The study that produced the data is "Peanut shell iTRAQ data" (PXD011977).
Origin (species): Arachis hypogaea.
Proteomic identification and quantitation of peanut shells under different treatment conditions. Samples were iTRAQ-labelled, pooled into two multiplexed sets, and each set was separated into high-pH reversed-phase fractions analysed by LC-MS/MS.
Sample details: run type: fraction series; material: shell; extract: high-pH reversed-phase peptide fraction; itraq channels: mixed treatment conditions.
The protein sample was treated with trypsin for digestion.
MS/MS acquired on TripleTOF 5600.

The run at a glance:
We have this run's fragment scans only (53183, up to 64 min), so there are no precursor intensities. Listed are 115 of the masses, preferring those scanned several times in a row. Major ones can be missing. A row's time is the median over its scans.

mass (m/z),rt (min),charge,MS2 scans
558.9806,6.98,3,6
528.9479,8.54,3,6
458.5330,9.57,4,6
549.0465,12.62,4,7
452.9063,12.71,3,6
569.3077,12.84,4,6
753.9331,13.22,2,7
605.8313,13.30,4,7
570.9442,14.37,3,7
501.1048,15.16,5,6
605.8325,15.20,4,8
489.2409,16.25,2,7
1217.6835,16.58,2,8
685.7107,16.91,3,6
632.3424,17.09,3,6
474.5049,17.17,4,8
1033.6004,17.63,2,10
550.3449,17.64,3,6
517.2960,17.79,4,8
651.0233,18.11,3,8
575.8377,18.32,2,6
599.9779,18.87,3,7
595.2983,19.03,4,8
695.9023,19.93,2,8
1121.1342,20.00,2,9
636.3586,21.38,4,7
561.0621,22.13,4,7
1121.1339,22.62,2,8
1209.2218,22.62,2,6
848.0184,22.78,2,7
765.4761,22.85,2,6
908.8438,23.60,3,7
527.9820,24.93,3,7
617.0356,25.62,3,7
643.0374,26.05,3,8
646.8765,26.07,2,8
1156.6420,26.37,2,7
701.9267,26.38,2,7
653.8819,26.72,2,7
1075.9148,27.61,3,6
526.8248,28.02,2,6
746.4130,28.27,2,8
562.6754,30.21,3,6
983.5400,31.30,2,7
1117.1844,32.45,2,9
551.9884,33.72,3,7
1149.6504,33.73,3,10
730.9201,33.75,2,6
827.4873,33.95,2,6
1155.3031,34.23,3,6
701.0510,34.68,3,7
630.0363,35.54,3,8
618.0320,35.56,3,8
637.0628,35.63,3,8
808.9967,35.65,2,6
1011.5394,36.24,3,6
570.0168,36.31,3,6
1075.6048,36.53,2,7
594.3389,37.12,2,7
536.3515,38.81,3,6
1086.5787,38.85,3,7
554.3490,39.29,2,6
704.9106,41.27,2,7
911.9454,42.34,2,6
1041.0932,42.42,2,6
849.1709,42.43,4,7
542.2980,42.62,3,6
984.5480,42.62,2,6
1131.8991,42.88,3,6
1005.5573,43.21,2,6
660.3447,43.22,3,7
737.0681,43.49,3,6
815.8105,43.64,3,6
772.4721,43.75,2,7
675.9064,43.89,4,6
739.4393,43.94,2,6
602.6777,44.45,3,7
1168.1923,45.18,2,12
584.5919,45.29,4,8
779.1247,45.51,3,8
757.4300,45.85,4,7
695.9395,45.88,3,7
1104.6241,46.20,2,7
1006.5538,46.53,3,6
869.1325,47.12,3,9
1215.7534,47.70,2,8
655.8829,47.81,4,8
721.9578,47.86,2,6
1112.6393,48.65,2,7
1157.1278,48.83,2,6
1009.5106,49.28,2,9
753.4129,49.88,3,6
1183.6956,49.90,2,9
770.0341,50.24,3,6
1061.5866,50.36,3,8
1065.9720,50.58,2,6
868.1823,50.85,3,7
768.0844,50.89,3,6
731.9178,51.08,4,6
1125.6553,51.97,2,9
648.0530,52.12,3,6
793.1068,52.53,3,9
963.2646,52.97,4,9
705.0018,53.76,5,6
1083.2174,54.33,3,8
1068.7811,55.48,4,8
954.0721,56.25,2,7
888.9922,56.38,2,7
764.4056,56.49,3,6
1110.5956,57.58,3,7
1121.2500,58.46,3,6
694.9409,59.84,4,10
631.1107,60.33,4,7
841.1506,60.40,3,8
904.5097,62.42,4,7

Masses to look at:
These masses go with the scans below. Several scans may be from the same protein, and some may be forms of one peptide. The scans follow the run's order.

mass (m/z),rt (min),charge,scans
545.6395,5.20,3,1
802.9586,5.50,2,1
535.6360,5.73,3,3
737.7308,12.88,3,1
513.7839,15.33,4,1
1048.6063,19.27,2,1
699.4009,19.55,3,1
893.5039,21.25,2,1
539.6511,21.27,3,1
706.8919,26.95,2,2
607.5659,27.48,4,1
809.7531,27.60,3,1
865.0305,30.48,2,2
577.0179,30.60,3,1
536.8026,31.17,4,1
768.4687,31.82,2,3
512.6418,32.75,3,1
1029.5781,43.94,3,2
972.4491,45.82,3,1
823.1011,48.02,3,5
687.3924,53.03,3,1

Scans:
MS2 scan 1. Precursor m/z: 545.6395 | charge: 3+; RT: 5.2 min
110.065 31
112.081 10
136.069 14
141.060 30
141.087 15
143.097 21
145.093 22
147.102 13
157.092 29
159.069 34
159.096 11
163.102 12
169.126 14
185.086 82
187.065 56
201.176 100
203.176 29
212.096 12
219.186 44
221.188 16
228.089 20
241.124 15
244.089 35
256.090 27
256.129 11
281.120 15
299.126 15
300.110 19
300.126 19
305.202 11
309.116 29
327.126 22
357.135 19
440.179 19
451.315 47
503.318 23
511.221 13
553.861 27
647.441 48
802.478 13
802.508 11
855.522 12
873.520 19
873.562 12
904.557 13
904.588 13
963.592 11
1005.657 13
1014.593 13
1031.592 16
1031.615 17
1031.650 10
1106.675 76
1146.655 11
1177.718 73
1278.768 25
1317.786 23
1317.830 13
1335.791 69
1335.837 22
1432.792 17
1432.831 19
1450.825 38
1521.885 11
Marked peaks:
y1 +K(+304.21)	451.315
y3 +PV	647.441
y5 +TR	904.588
y6^2 +T	503.318
y7 +T	1106.675
y8 +A	1177.718
y9 +T	1278.768
y10 +G	1335.791
y11 +D	1450.825
b4	357.135
y10-H2O	1317.786
y11-H2O	1432.792
b5-H2O	440.179
b6-H2O	511.221
Call: (+42.01)-AADGTATTTRPVK(+304.21) (firm)
From: Cupin type-2 domain-containing protein (Ahy_A06g027487, A0A445CNY5)

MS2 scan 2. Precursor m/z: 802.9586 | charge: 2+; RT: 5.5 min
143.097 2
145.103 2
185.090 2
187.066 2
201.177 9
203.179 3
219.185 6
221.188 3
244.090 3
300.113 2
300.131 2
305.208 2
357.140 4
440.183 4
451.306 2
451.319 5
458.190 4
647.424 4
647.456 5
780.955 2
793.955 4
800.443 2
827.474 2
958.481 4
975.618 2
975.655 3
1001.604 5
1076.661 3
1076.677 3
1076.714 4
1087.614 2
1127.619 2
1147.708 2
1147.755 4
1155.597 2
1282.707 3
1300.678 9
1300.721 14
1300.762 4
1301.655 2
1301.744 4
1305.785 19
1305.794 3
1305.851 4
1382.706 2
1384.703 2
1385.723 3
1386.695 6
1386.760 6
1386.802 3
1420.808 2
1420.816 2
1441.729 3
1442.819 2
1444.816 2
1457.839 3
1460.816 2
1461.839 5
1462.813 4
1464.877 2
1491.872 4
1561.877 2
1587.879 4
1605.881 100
Marked peaks:
y1 +K(+304.21)	451.319
y6	975.618
y7 +T	1076.677
y8 +A	1147.708
y10 +GT	1305.785
y11 +D	1420.808
b2 +(+42.01)-AA	185.090
b4 +DG	357.140
b5 +T	458.190
b5-H2O	440.183
precursor-H2O^2	793.955
Call: (+42.01)-AADGTATATRPVK(+304.21) (firm)
From: a variant or close relative of Cupin type-2 domain-containing protein (Ahy_A06g027487, A0A445CNY5)

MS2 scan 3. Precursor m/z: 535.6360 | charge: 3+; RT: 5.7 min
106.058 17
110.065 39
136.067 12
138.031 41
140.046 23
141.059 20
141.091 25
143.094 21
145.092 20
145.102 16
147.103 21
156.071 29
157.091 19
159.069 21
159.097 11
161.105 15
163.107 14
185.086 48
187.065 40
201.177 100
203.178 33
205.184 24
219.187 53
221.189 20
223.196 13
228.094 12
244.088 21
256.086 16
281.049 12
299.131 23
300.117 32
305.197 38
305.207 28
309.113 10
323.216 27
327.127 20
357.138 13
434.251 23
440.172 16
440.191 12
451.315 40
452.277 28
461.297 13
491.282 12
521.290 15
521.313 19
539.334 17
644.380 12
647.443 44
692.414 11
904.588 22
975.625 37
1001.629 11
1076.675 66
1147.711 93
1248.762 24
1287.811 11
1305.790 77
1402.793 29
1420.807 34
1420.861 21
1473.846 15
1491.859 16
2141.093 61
Same neutral mass as scan 2, at another charge and at about the same time. The peaks in common include that scan's b4, y1, y6, y7, y8, y10 and y11.
Marked peaks:
y1 +K(+304.21)	451.315
y3 +PV	647.443
y5 +TR	904.588
y6 +A	975.625
y7 +T	1076.675
y8 +A	1147.711
y9 +T	1248.762
y10 +G	1305.790
y11 +D	1420.807
y12 +A	1491.859
b3 +(+42.01)-AAD	300.117
b4 +G	357.138
y10-H2O^2	644.380
y11-H2O	1402.793
y12-H2O	1473.846
b5-H2O	440.172
Call: (+42.01)-AADGTATATRPVK(+304.21) (firm)
From: a variant or close relative of Cupin type-2 domain-containing protein (Ahy_A06g027487, A0A445CNY5)

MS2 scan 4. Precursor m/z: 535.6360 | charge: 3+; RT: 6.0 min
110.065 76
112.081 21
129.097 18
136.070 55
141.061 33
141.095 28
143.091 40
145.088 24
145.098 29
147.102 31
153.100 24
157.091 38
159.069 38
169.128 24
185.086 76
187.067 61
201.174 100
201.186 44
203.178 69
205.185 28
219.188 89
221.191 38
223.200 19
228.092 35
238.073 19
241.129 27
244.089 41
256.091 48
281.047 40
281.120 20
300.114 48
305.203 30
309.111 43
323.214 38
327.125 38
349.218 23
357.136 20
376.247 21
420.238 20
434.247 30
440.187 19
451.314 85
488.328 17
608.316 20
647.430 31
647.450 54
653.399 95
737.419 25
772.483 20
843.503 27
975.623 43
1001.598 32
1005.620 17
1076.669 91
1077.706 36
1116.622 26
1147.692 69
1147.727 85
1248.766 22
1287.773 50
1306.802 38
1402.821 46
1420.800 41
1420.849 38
Same precursor as scan 3 and at about the same time. Recurring here: that scan's b4, y1, y3, y6, y7, y8, y9 and y11.
Marked peaks:
y1 +K(+304.21)	451.314
y3 +PV	647.430
y6 +ATR	975.623
y7 +T	1076.669
y8 +A	1147.727
y9 +T	1248.766
y10^2 +G	653.399
y11 +D	1420.800
b3 +(+42.01)-AAD	300.114
b4 +G	357.136
y10-H2O	1287.773
y11-H2O	1402.821
y12-H2O^2	737.419
Call: (+42.01)-AADGTATATRPVK(+304.21) (firm)
From: a variant or close relative of Cupin type-2 domain-containing protein (Ahy_A06g027487, A0A445CNY5)

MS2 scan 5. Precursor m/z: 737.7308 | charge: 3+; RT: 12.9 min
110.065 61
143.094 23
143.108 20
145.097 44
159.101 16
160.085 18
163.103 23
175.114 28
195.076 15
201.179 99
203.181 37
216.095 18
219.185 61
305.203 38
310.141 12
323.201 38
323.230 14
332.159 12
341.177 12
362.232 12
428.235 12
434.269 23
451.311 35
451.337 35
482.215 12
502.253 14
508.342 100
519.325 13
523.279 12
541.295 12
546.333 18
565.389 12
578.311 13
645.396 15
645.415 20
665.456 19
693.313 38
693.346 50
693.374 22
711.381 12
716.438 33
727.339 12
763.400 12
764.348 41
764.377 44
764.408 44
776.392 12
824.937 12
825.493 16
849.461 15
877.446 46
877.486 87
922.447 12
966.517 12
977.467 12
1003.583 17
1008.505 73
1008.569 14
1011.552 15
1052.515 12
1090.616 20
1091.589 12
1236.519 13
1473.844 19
Marked peaks:
y1 +K(+304.21)	451.311
y2 +G	508.342
y3 +H	645.396
y3^2	323.201
y4 +A	716.438
b3 +(+304.21)-EGS	578.311
b4 +D	693.346
b5 +A	764.377
b6 +I	877.446
b7 +M	1008.505
a6	849.461
Call: (+304.21)-EGSDAIMLSGETAHGK(+304.21) (firm)
From: Pyruvate kinase (Ahy_B05g073874, A0A444YX87)

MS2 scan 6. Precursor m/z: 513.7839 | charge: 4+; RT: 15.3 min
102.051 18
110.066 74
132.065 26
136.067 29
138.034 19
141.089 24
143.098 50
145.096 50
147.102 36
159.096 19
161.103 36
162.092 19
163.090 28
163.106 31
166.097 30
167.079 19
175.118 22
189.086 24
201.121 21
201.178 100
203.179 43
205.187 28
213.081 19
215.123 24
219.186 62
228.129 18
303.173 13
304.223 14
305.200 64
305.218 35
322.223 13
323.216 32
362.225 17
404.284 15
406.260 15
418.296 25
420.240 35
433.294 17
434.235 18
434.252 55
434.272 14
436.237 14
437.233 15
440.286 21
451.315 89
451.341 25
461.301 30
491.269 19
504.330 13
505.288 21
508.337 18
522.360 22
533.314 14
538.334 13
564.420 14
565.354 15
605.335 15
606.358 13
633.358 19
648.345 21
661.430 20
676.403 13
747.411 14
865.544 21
Marked peaks: nothing assigned
Call: unknown

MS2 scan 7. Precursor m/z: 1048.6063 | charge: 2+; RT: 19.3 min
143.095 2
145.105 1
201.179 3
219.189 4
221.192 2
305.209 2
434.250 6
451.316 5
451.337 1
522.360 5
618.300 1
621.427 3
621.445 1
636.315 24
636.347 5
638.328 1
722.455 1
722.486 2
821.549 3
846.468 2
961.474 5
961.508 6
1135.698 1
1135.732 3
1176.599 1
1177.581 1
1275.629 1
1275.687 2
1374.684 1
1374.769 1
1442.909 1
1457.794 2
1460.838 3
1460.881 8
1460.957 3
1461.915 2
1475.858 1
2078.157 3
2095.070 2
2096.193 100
Marked peaks:
y1 +K(+304.21)	451.316
y2 +A	522.360
y3 +V	621.427
y4 +T	722.486
y5 +V	821.549
y8 +SQV	1135.698
y11 +PLD	1460.881
b1 +(+304.21)-E	434.250
b3 +SD	636.315
b6 +PLD	961.474
b9 +SQV	1275.629
b10 +V	1374.684
b3-H2O	618.300
Call: (+304.21)-ESDPLDSQVVTVAK(+304.21) (firm)
From: IAA-amino acid hydrolase ILR1-like (DS421_19g640720, A0A6B9V584)

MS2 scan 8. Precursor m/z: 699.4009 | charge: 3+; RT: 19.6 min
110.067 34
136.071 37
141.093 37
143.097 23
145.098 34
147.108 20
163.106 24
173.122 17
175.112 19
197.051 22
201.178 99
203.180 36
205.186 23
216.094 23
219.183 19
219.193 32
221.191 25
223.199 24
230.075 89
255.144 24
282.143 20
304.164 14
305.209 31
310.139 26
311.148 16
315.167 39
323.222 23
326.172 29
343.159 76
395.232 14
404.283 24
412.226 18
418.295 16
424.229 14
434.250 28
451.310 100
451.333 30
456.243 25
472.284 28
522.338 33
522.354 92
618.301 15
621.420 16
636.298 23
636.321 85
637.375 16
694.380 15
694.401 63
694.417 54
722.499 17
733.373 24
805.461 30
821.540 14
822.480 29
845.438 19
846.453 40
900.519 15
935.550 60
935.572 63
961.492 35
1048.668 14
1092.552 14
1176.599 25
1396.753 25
Same neutral mass as scan 7, in a different charge state and at about the same time. Shared peaks include that scan's b1, b3, b6, y1, y2, y3 and y5.
Marked peaks:
y1 +K(+304.21)	451.310
y2 +A	522.354
y3 +V	621.420
y5 +VT	821.540
y7 +QV	1048.668
b1 +(+304.21)-E	434.250
b3 +SD	636.321
b4 +P	733.373
b5 +L	846.453
b6 +D	961.492
b3-H2O	618.301
internal SQV	315.167
internal DPL	326.172
Call: (+304.21)-ESDPLDSQVVTVAK(+304.21) (firm)
From: IAA-amino acid hydrolase ILR1-like (DS421_19g640720, A0A6B9V584)

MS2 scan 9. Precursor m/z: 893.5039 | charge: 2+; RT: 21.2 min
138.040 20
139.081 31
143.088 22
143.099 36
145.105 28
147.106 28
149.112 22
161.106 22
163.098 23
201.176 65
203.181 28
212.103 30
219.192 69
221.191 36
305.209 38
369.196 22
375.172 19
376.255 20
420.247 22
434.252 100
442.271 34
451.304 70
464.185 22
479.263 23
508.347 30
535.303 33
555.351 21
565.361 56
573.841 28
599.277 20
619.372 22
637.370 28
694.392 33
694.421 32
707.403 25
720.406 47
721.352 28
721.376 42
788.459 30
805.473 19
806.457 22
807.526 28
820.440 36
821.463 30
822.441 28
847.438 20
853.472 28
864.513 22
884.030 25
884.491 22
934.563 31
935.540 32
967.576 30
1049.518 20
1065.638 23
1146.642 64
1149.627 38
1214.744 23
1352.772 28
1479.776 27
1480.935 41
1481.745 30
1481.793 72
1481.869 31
Marked peaks:
y2 +GK(+304.21)	508.347
y3 +E	637.370
y5 +TD	853.472
b1 +(+304.21)-E	434.252
b2 +T	535.303
b3 +W	721.376
b4 +V	820.440
b7 +LTD	1149.627
y3-H2O	619.372
precursor-H2O^2	884.491
whole tag	305.209
Call: (+304.21)-ETWVLTDEGK(+304.21) (firm)
From: PheRS DNA binding domain-containing protein (Ahy_B03g068108, A0A445A8P6)

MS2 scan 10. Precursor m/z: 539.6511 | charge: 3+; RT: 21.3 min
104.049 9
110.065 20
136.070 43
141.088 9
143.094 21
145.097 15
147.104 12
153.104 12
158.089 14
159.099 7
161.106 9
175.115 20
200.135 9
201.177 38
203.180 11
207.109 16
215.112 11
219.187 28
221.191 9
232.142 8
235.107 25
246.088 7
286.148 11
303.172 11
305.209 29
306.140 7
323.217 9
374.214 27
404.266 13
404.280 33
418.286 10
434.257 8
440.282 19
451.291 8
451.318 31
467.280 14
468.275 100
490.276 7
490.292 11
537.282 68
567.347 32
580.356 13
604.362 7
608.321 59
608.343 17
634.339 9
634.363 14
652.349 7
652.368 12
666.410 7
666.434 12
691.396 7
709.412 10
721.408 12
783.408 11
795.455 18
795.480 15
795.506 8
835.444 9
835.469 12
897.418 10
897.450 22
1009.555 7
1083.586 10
Marked peaks:
y1 +K(+304.21)	451.318
y2 +E	580.356
y3 +E	709.412
b1 +(+304.21)-V	404.280
b2 +Y	567.347
b3 +V	666.410
b4 +E	795.455
y3-H2O	691.396
whole tag	305.209
Call: (+304.21)-VYVELEEK(+304.21) (good)
From: Uncharacterized protein (Ahy_A04g020981, A0A445DJ07)

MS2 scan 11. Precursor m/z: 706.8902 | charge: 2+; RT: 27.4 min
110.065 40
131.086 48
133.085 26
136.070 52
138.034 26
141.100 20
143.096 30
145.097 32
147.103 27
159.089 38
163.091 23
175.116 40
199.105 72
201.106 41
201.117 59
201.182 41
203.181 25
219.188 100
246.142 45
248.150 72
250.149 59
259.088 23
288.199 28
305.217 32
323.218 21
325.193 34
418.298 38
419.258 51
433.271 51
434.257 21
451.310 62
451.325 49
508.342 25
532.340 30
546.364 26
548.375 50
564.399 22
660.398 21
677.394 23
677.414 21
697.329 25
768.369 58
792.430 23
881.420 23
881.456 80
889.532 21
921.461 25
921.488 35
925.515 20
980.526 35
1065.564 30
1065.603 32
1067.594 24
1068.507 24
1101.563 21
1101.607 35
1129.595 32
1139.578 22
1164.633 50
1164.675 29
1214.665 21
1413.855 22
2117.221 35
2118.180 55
Marked peaks: nothing assigned
Call: unassigned

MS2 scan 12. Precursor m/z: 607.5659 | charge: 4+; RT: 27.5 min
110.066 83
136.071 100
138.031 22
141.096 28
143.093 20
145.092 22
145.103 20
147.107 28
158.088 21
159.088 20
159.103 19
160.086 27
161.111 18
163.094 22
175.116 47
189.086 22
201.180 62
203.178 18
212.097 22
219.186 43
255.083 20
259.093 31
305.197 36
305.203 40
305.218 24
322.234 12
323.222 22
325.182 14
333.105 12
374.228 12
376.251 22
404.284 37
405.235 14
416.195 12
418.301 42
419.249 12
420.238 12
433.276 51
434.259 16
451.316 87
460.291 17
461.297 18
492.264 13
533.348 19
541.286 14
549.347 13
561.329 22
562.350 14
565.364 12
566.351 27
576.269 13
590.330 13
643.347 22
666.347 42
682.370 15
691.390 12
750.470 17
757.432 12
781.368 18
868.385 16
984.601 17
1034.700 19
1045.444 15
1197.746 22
Marked peaks:
y1 +R	175.116
y3 +MV	405.235
y4 +S	492.264
y7 +DSS	781.368
y8 +S	868.385
b1 +(+304.21)-Q	433.276
b2 +Q	561.329
b6	984.601
a2	533.348
Call: (+304.21)-QQPNLVHQFYSDSSSMVR (good)
From: G3BP-like protein (Ahy_A06g027802, A0A445CPT4)

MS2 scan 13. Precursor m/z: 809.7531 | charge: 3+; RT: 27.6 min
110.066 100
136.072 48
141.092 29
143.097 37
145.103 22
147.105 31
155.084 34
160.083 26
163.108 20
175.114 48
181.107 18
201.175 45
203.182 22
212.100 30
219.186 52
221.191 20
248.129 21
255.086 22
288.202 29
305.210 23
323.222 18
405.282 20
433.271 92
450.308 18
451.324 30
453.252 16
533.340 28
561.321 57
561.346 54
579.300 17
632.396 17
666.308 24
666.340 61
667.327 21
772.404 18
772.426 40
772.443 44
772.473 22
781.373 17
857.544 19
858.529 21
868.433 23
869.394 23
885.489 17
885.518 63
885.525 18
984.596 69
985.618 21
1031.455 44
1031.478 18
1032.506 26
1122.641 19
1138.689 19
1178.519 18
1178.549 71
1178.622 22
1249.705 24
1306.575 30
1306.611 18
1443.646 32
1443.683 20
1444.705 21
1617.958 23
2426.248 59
Same neutral mass as scan 12, in a different charge state and at about the same time. The peaks in common include scan 12's b1, b2 and b6.
Marked peaks:
y5	579.300
y6 +S	666.340
y9 +YSD	1031.455
y10 +F	1178.519
y11 +Q	1306.575
y12 +H	1443.646
b1 +(+304.21)-Q	433.271
b2 +Q	561.321
b4 +PN	772.426
b5 +L	885.518
b6 +V	984.596
b8 +HQ	1249.705
a1	405.282
a2	533.340
internal QPNL	453.252
Call: (+304.21)-QQPNLVHQFYSDSSSMVR (firm)
From: G3BP-like protein (Ahy_A06g027802, A0A445CPT4)

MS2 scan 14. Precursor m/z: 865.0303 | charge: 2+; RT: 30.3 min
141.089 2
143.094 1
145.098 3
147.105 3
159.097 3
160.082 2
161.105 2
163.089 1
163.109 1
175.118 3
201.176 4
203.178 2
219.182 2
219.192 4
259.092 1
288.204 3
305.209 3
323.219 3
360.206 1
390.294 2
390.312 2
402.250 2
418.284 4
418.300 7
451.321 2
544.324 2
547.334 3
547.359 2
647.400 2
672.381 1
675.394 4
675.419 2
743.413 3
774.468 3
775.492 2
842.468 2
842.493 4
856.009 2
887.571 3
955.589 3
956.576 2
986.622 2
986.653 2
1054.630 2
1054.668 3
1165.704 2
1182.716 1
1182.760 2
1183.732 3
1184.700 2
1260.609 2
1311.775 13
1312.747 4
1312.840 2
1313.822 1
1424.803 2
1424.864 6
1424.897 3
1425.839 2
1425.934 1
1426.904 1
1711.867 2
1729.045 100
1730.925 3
Marked peaks:
y1 +R	175.118
y3 +VQ	402.250
y5 +AA	544.324
y6 +Q	672.381
y7 +A	743.413
y8 +V	842.493
y10 +VI	1054.630
y11 +Q	1182.716
b1 +(+304.21)-I	418.300
b2 +E	547.334
b3 +Q	675.394
b4 +V	774.468
b6 +IV	986.622
a3	647.400
precursor-H2O^2	856.009
Call: (+304.21)-IEQVIVAQAAVQR (firm)
From: IAA-amino acid hydrolase ILR1-like (DS421_19g640720, A0A6B9V584)

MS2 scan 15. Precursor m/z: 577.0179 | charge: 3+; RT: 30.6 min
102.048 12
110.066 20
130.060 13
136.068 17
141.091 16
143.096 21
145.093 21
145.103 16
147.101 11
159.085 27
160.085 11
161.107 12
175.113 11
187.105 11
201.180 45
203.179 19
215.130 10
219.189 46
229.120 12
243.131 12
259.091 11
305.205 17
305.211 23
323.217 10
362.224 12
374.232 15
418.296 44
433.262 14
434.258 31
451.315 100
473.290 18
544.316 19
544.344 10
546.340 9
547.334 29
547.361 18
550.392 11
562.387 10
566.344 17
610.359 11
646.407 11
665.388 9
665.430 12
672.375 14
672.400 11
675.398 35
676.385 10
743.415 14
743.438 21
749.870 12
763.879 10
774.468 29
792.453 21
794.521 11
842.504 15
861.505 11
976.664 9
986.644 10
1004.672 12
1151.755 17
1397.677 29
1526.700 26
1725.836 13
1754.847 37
Same neutral mass as scan 14, at another charge and at about the same time. Recurring here: that scan's b1, b2, b3, b4, y5, y6 and y7.
Marked peaks:
y4	473.290
y5 +A	544.316
y6 +Q	672.375
y7 +A	743.415
b1 +(+304.21)-I	418.296
b2 +E	547.334
b3 +Q	675.398
b4 +V	774.468
whole tag	305.211
Call: (+304.21)-IEQVIVAQAAVQR (firm)
From: IAA-amino acid hydrolase ILR1-like (DS421_19g640720, A0A6B9V584)

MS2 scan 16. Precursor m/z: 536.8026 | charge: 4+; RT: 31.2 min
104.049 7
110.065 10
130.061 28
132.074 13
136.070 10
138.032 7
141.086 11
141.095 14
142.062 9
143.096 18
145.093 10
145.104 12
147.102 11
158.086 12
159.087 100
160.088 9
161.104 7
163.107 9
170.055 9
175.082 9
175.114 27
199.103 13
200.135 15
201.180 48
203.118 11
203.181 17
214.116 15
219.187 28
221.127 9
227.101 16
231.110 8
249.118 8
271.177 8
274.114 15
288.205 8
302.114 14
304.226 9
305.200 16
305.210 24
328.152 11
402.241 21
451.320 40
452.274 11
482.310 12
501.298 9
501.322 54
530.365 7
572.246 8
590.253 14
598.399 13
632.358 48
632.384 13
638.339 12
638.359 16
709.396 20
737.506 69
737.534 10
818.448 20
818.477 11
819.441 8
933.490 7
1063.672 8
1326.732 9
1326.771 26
Marked peaks:
y2 +IR	288.205
y3 +N	402.241
y4 +V	501.322
y5 +M	632.358
y6 +W	818.448
b1 +(+304.21)-K(+304.21)	737.506
b3^2 +PE	482.310
b6 +TFD	1326.732
y2-NH3	271.177
internal PET	328.152
Call: (+304.21)-K(+304.21)PETFDWMVNIR (firm)
From: IAA-amino acid hydrolase ILR1-like (DS421_19g640720, A0A6B9V584)

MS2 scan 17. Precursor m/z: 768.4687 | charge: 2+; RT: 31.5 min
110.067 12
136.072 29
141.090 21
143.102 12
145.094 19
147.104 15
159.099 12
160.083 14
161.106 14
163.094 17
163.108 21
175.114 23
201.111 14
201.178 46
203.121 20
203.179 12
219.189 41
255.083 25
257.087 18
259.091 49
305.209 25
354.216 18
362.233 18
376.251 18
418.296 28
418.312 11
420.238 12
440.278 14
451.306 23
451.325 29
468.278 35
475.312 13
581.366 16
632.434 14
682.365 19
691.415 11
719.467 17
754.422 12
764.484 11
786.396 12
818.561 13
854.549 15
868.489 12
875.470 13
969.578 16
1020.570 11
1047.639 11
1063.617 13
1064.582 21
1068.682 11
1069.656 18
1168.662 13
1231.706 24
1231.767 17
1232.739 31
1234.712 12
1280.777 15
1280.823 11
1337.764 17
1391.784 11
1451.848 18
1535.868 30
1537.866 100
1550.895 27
Marked peaks:
y8	854.549
y9 +D	969.578
b1 +(+304.21)-Y	468.278
b3 +VD	682.365
y3-NH3	354.216
a1	440.278
Call: (+304.21)-YVDAVLTVPVR (good)
From: UDP-arabinopyranose mutase (Ahy_A04g018072, A0A445DCU5)

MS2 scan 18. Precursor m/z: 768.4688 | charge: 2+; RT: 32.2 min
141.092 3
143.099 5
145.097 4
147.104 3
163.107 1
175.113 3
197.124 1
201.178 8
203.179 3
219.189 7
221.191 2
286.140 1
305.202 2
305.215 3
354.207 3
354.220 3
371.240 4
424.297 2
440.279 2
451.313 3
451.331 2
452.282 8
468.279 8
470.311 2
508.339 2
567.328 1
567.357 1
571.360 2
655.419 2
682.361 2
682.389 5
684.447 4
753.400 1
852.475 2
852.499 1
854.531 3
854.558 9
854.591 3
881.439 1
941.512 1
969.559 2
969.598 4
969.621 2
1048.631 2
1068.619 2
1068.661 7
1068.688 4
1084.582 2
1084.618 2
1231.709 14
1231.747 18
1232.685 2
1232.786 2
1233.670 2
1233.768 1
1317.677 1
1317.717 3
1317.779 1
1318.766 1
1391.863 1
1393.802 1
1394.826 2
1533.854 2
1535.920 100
Same precursor as scan 17. Shared peaks include that scan's b1, b3, y8 and y9.
Marked peaks:
y3 +PVR	371.240
y4 +V	470.311
y5 +T	571.360
y6 +L	684.447
y8 +AV	854.558
y9 +D	969.559
y10 +V	1068.661
b1 +(+304.21)-Y	468.279
b2 +V	567.357
b3 +D	682.361
b4 +A	753.400
b5 +V	852.475
y3-NH3	354.220
a1	440.279
precursor	1535.920
whole tag	305.215
Call: (+304.21)-YVDAVLTVPVR (firm)
From: UDP-arabinopyranose mutase (Ahy_A04g018072, A0A445DCU5)

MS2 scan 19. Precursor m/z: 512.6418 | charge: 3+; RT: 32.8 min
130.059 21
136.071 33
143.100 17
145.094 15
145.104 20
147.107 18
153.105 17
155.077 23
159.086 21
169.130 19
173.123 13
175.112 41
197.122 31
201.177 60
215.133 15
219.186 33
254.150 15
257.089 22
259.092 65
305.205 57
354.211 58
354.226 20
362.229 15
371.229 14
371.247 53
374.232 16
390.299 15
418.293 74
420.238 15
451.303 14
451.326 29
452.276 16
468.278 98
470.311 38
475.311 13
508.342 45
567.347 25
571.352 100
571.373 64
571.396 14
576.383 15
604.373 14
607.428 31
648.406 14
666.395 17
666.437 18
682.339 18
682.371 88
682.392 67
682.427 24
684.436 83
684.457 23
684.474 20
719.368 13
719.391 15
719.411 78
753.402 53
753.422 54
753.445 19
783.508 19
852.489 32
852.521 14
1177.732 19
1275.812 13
The same neutral mass as scan 18, at another charge. Shared peaks include that scan's b2, b3, b4, b5, y3, y4, y5 and y6.
Marked peaks:
y3 +PVR	371.247
y4 +V	470.311
y5 +T	571.352
y6 +L	684.436
y7 +V	783.508
b1 +(+304.21)-Y	468.278
b2 +V	567.347
b3 +D	682.371
b4 +A	753.402
b5 +V	852.489
y3-NH3	354.211
y6-H2O	666.437
Call: (+304.21)-YVDAVLTVPVR (firm)
From: UDP-arabinopyranose mutase (Ahy_A04g018072, A0A445DCU5)

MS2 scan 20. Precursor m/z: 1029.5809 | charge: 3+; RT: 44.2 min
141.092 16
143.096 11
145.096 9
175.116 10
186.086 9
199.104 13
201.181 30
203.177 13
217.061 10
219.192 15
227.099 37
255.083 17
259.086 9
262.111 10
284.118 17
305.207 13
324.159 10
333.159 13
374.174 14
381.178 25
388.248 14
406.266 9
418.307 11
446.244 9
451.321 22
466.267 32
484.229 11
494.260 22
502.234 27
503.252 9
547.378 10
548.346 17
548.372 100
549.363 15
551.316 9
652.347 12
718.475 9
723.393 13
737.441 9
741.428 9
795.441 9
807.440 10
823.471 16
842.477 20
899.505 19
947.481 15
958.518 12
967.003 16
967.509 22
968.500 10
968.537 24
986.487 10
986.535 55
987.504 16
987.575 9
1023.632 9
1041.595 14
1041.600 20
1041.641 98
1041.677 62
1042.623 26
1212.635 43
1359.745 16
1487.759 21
Marked peaks:
y1 +K(+304.21)	451.321
y2 +P	548.372
y4 +GI	718.475
y7 +PPE	1041.641
b1 +(+304.21)-T	406.266
b4 +YTA	741.428
b5 +T	842.477
b7 +GS	986.535
b9 +PE	1212.635
b11 +FQ	1487.759
y7-H2O	1023.632
b2-H2O	551.316
b4-H2O	723.393
b7-H2O	968.500
a7	958.518
internal PPE	324.159
internal FNA	333.159
internal PEF	374.174
internal PPEG	381.178
internal LFNA	446.244
internal PEFQ	502.234
Call: (+304.21)-TYTATGSPEFQLFNAIPPEGIPK(+304.21) (good)
From: PheRS DNA binding domain-containing protein (Ahy_B03g068108, A0A445A8P6)

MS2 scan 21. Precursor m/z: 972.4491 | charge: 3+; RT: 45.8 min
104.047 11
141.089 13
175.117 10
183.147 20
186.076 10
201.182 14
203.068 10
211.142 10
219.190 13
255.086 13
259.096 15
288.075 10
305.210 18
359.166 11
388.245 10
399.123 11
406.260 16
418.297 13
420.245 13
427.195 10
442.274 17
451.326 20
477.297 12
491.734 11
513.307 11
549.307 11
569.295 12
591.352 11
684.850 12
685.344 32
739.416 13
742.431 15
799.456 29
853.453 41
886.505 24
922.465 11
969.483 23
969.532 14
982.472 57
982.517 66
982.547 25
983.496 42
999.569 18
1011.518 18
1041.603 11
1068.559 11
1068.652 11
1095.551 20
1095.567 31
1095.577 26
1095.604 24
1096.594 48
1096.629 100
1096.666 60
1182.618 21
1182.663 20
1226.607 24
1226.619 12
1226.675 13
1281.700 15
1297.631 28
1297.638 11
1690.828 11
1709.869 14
Marked peaks:
b1 +(+304.21)-T	406.260
b2 +A	477.297
b6	982.472
b7 +L	1095.567
b8 +M	1226.607
b9 +A	1297.638
whole tag	305.210
Call: (+304.21)-TANFDELMAAAAAEGGEN(+0.98)GDVEENNA (speculative); or (+304.21)-TANFDELMAAAAAEGGENGDVEENNA via the M+1 peak (speculative); or (+304.21)-TANFDELMAAAAAEGGENGDVEENN(+0.98)A (speculative)
From: DNA/RNA-binding protein Alba-like domain-containing protein (Ahy_B09g094721, A0A444XC06), if the peptide is right

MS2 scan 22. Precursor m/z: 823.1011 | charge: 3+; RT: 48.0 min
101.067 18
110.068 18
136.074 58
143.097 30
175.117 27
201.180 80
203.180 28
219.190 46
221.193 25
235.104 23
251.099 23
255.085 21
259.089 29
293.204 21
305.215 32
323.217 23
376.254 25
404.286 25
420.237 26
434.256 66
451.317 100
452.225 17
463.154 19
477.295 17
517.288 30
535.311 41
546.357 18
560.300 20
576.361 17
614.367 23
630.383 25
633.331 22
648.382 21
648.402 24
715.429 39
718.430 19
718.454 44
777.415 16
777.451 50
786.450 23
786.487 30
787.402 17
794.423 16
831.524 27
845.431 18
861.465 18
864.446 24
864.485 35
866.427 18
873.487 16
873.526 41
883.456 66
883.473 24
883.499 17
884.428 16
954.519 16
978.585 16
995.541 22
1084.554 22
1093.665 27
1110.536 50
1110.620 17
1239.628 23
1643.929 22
Marked peaks:
y1 +K(+304.21)	451.317
y3 +TY	715.429
y5 +SA	873.487
b1 +(+304.21)-E	434.256
b2 +T	535.311
b3 +I	648.382
b4 +E	777.415
b5 +S	864.446
b7 +MD	1110.536
b2-H2O	517.288
b3-H2O	630.383
imm. Y	136.074
whole tag	305.215
Call: (+304.21)-ETIESMDEQNLSATYK(+304.21) (good)
From: a variant or close relative of Bet v I/Major latex protein domain-containing protein (Ahy_B08g090263, A0A444XZU4)

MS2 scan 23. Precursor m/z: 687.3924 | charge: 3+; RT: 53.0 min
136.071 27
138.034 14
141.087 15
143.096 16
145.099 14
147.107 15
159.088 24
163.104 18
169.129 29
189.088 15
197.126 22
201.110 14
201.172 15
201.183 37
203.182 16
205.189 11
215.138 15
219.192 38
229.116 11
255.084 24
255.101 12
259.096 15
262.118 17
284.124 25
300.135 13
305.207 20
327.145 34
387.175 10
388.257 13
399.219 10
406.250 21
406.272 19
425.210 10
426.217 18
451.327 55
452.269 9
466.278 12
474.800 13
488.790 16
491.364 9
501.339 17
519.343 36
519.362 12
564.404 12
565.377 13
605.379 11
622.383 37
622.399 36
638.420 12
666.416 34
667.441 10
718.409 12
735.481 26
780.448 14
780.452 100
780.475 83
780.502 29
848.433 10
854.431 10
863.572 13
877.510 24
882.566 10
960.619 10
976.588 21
Marked peaks:
y1 +K(+304.21)	451.327
y3 +GN	622.383
b2 +(+304.21)-TL	519.343
b3 +F	666.416
b4 +N	780.452
b5 +P	877.510
b6 +V	976.588
b2-H2O	501.339
a3	638.420
Call: (+304.21)-TLFNPVMAFIGNK(+304.21) (firm)
From: TATA element modulatory factor 1 TATA binding domain-containing protein (Ahy_A07g037330, A0A445CIF7)

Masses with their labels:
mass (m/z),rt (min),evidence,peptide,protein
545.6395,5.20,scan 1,(+42.01)-AADGTATTTRPVK(+304.21),Cupin type-2 domain-containing protein (A0A445CNY5)
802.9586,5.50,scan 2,(+42.01)-AADGTATATRPVK(+304.21),a variant or close relative of Cupin type-2 domain-containing protein (A0A445CNY5)
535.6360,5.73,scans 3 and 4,(+42.01)-AADGTATATRPVK(+304.21),a variant or close relative of Cupin type-2 domain-containing protein (A0A445CNY5)
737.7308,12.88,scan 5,(+304.21)-EGSDAIMLSGETAHGK(+304.21),Pyruvate kinase (A0A444YX87)
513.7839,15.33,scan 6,no label,-
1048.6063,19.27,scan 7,(+304.21)-ESDPLDSQVVTVAK(+304.21),IAA-amino acid hydrolase ILR1-like (A0A6B9V584)
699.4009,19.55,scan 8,(+304.21)-ESDPLDSQVVTVAK(+304.21),IAA-amino acid hydrolase ILR1-like (A0A6B9V584)
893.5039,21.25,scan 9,(+304.21)-ETWVLTDEGK(+304.21),PheRS DNA binding domain-containing protein (A0A445A8P6)
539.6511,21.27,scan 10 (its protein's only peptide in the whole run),(+304.21)-VYVELEEK(+304.21),Uncharacterized protein (A0A445DJ07) (rests on one peptide)
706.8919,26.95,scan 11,no label,-
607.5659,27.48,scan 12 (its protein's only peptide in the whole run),(+304.21)-QQPNLVHQFYSDSSSMVR,G3BP-like protein (A0A445CPT4) (rests on one peptide)
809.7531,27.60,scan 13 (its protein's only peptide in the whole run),(+304.21)-QQPNLVHQFYSDSSSMVR,G3BP-like protein (A0A445CPT4) (rests on one peptide)
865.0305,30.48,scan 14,(+304.21)-IEQVIVAQAAVQR,IAA-amino acid hydrolase ILR1-like (A0A6B9V584)
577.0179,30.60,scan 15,(+304.21)-IEQVIVAQAAVQR,IAA-amino acid hydrolase ILR1-like (A0A6B9V584)
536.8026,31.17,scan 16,(+304.21)-K(+304.21)PETFDWMVNIR,IAA-amino acid hydrolase ILR1-like (A0A6B9V584)
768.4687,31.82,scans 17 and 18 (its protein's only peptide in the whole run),(+304.21)-YVDAVLTVPVR,UDP-arabinopyranose mutase (A0A445DCU5) (rests on one peptide)
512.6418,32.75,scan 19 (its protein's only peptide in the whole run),(+304.21)-YVDAVLTVPVR,UDP-arabinopyranose mutase (A0A445DCU5) (rests on one peptide)
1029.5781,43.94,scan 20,(+304.21)-TYTATGSPEFQLFNAIPPEGIPK(+304.21),PheRS DNA binding domain-containing protein (A0A445A8P6)
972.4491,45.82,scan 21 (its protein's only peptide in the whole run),(+304.21)-TANFDELMAAAAAEGGEN(+0.98)GDVEENNA (only a guess),"DNA/RNA-binding protein Alba-like domain-containing protein (A0A444XC06), if the peptide is right (rests on one peptide)"
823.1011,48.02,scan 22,(+304.21)-ETIESMDEQNLSATYK(+304.21),a variant or close relative of Bet v I/Major latex protein domain-containing protein (A0A444XZU4)
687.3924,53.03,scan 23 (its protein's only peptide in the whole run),(+304.21)-TLFNPVMAFIGNK(+304.21),TATA element modulatory factor 1 TATA binding domain-containing protein (A0A445CIF7) (rests on one peptide)

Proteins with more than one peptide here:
- Scans 1, 2, 3 and 4: 2 peptides of Cupin type-2 domain-containing protein (Ahy_A06g027487, A0A445CNY5) or of its close relatives.
- Scans 7, 8, 14, 15 and 16: 3 peptides of IAA-amino acid hydrolase ILR1-like (DS421_19g640720, A0A6B9V584). These scans cover residues 46-57, 261-274 and 309-321 of its 446 residues.
- Scans 9 and 20: 2 peptides of PheRS DNA binding domain-containing protein (Ahy_B03g068108, A0A445A8P6). These scans cover residues 54-86 of its 243 residues.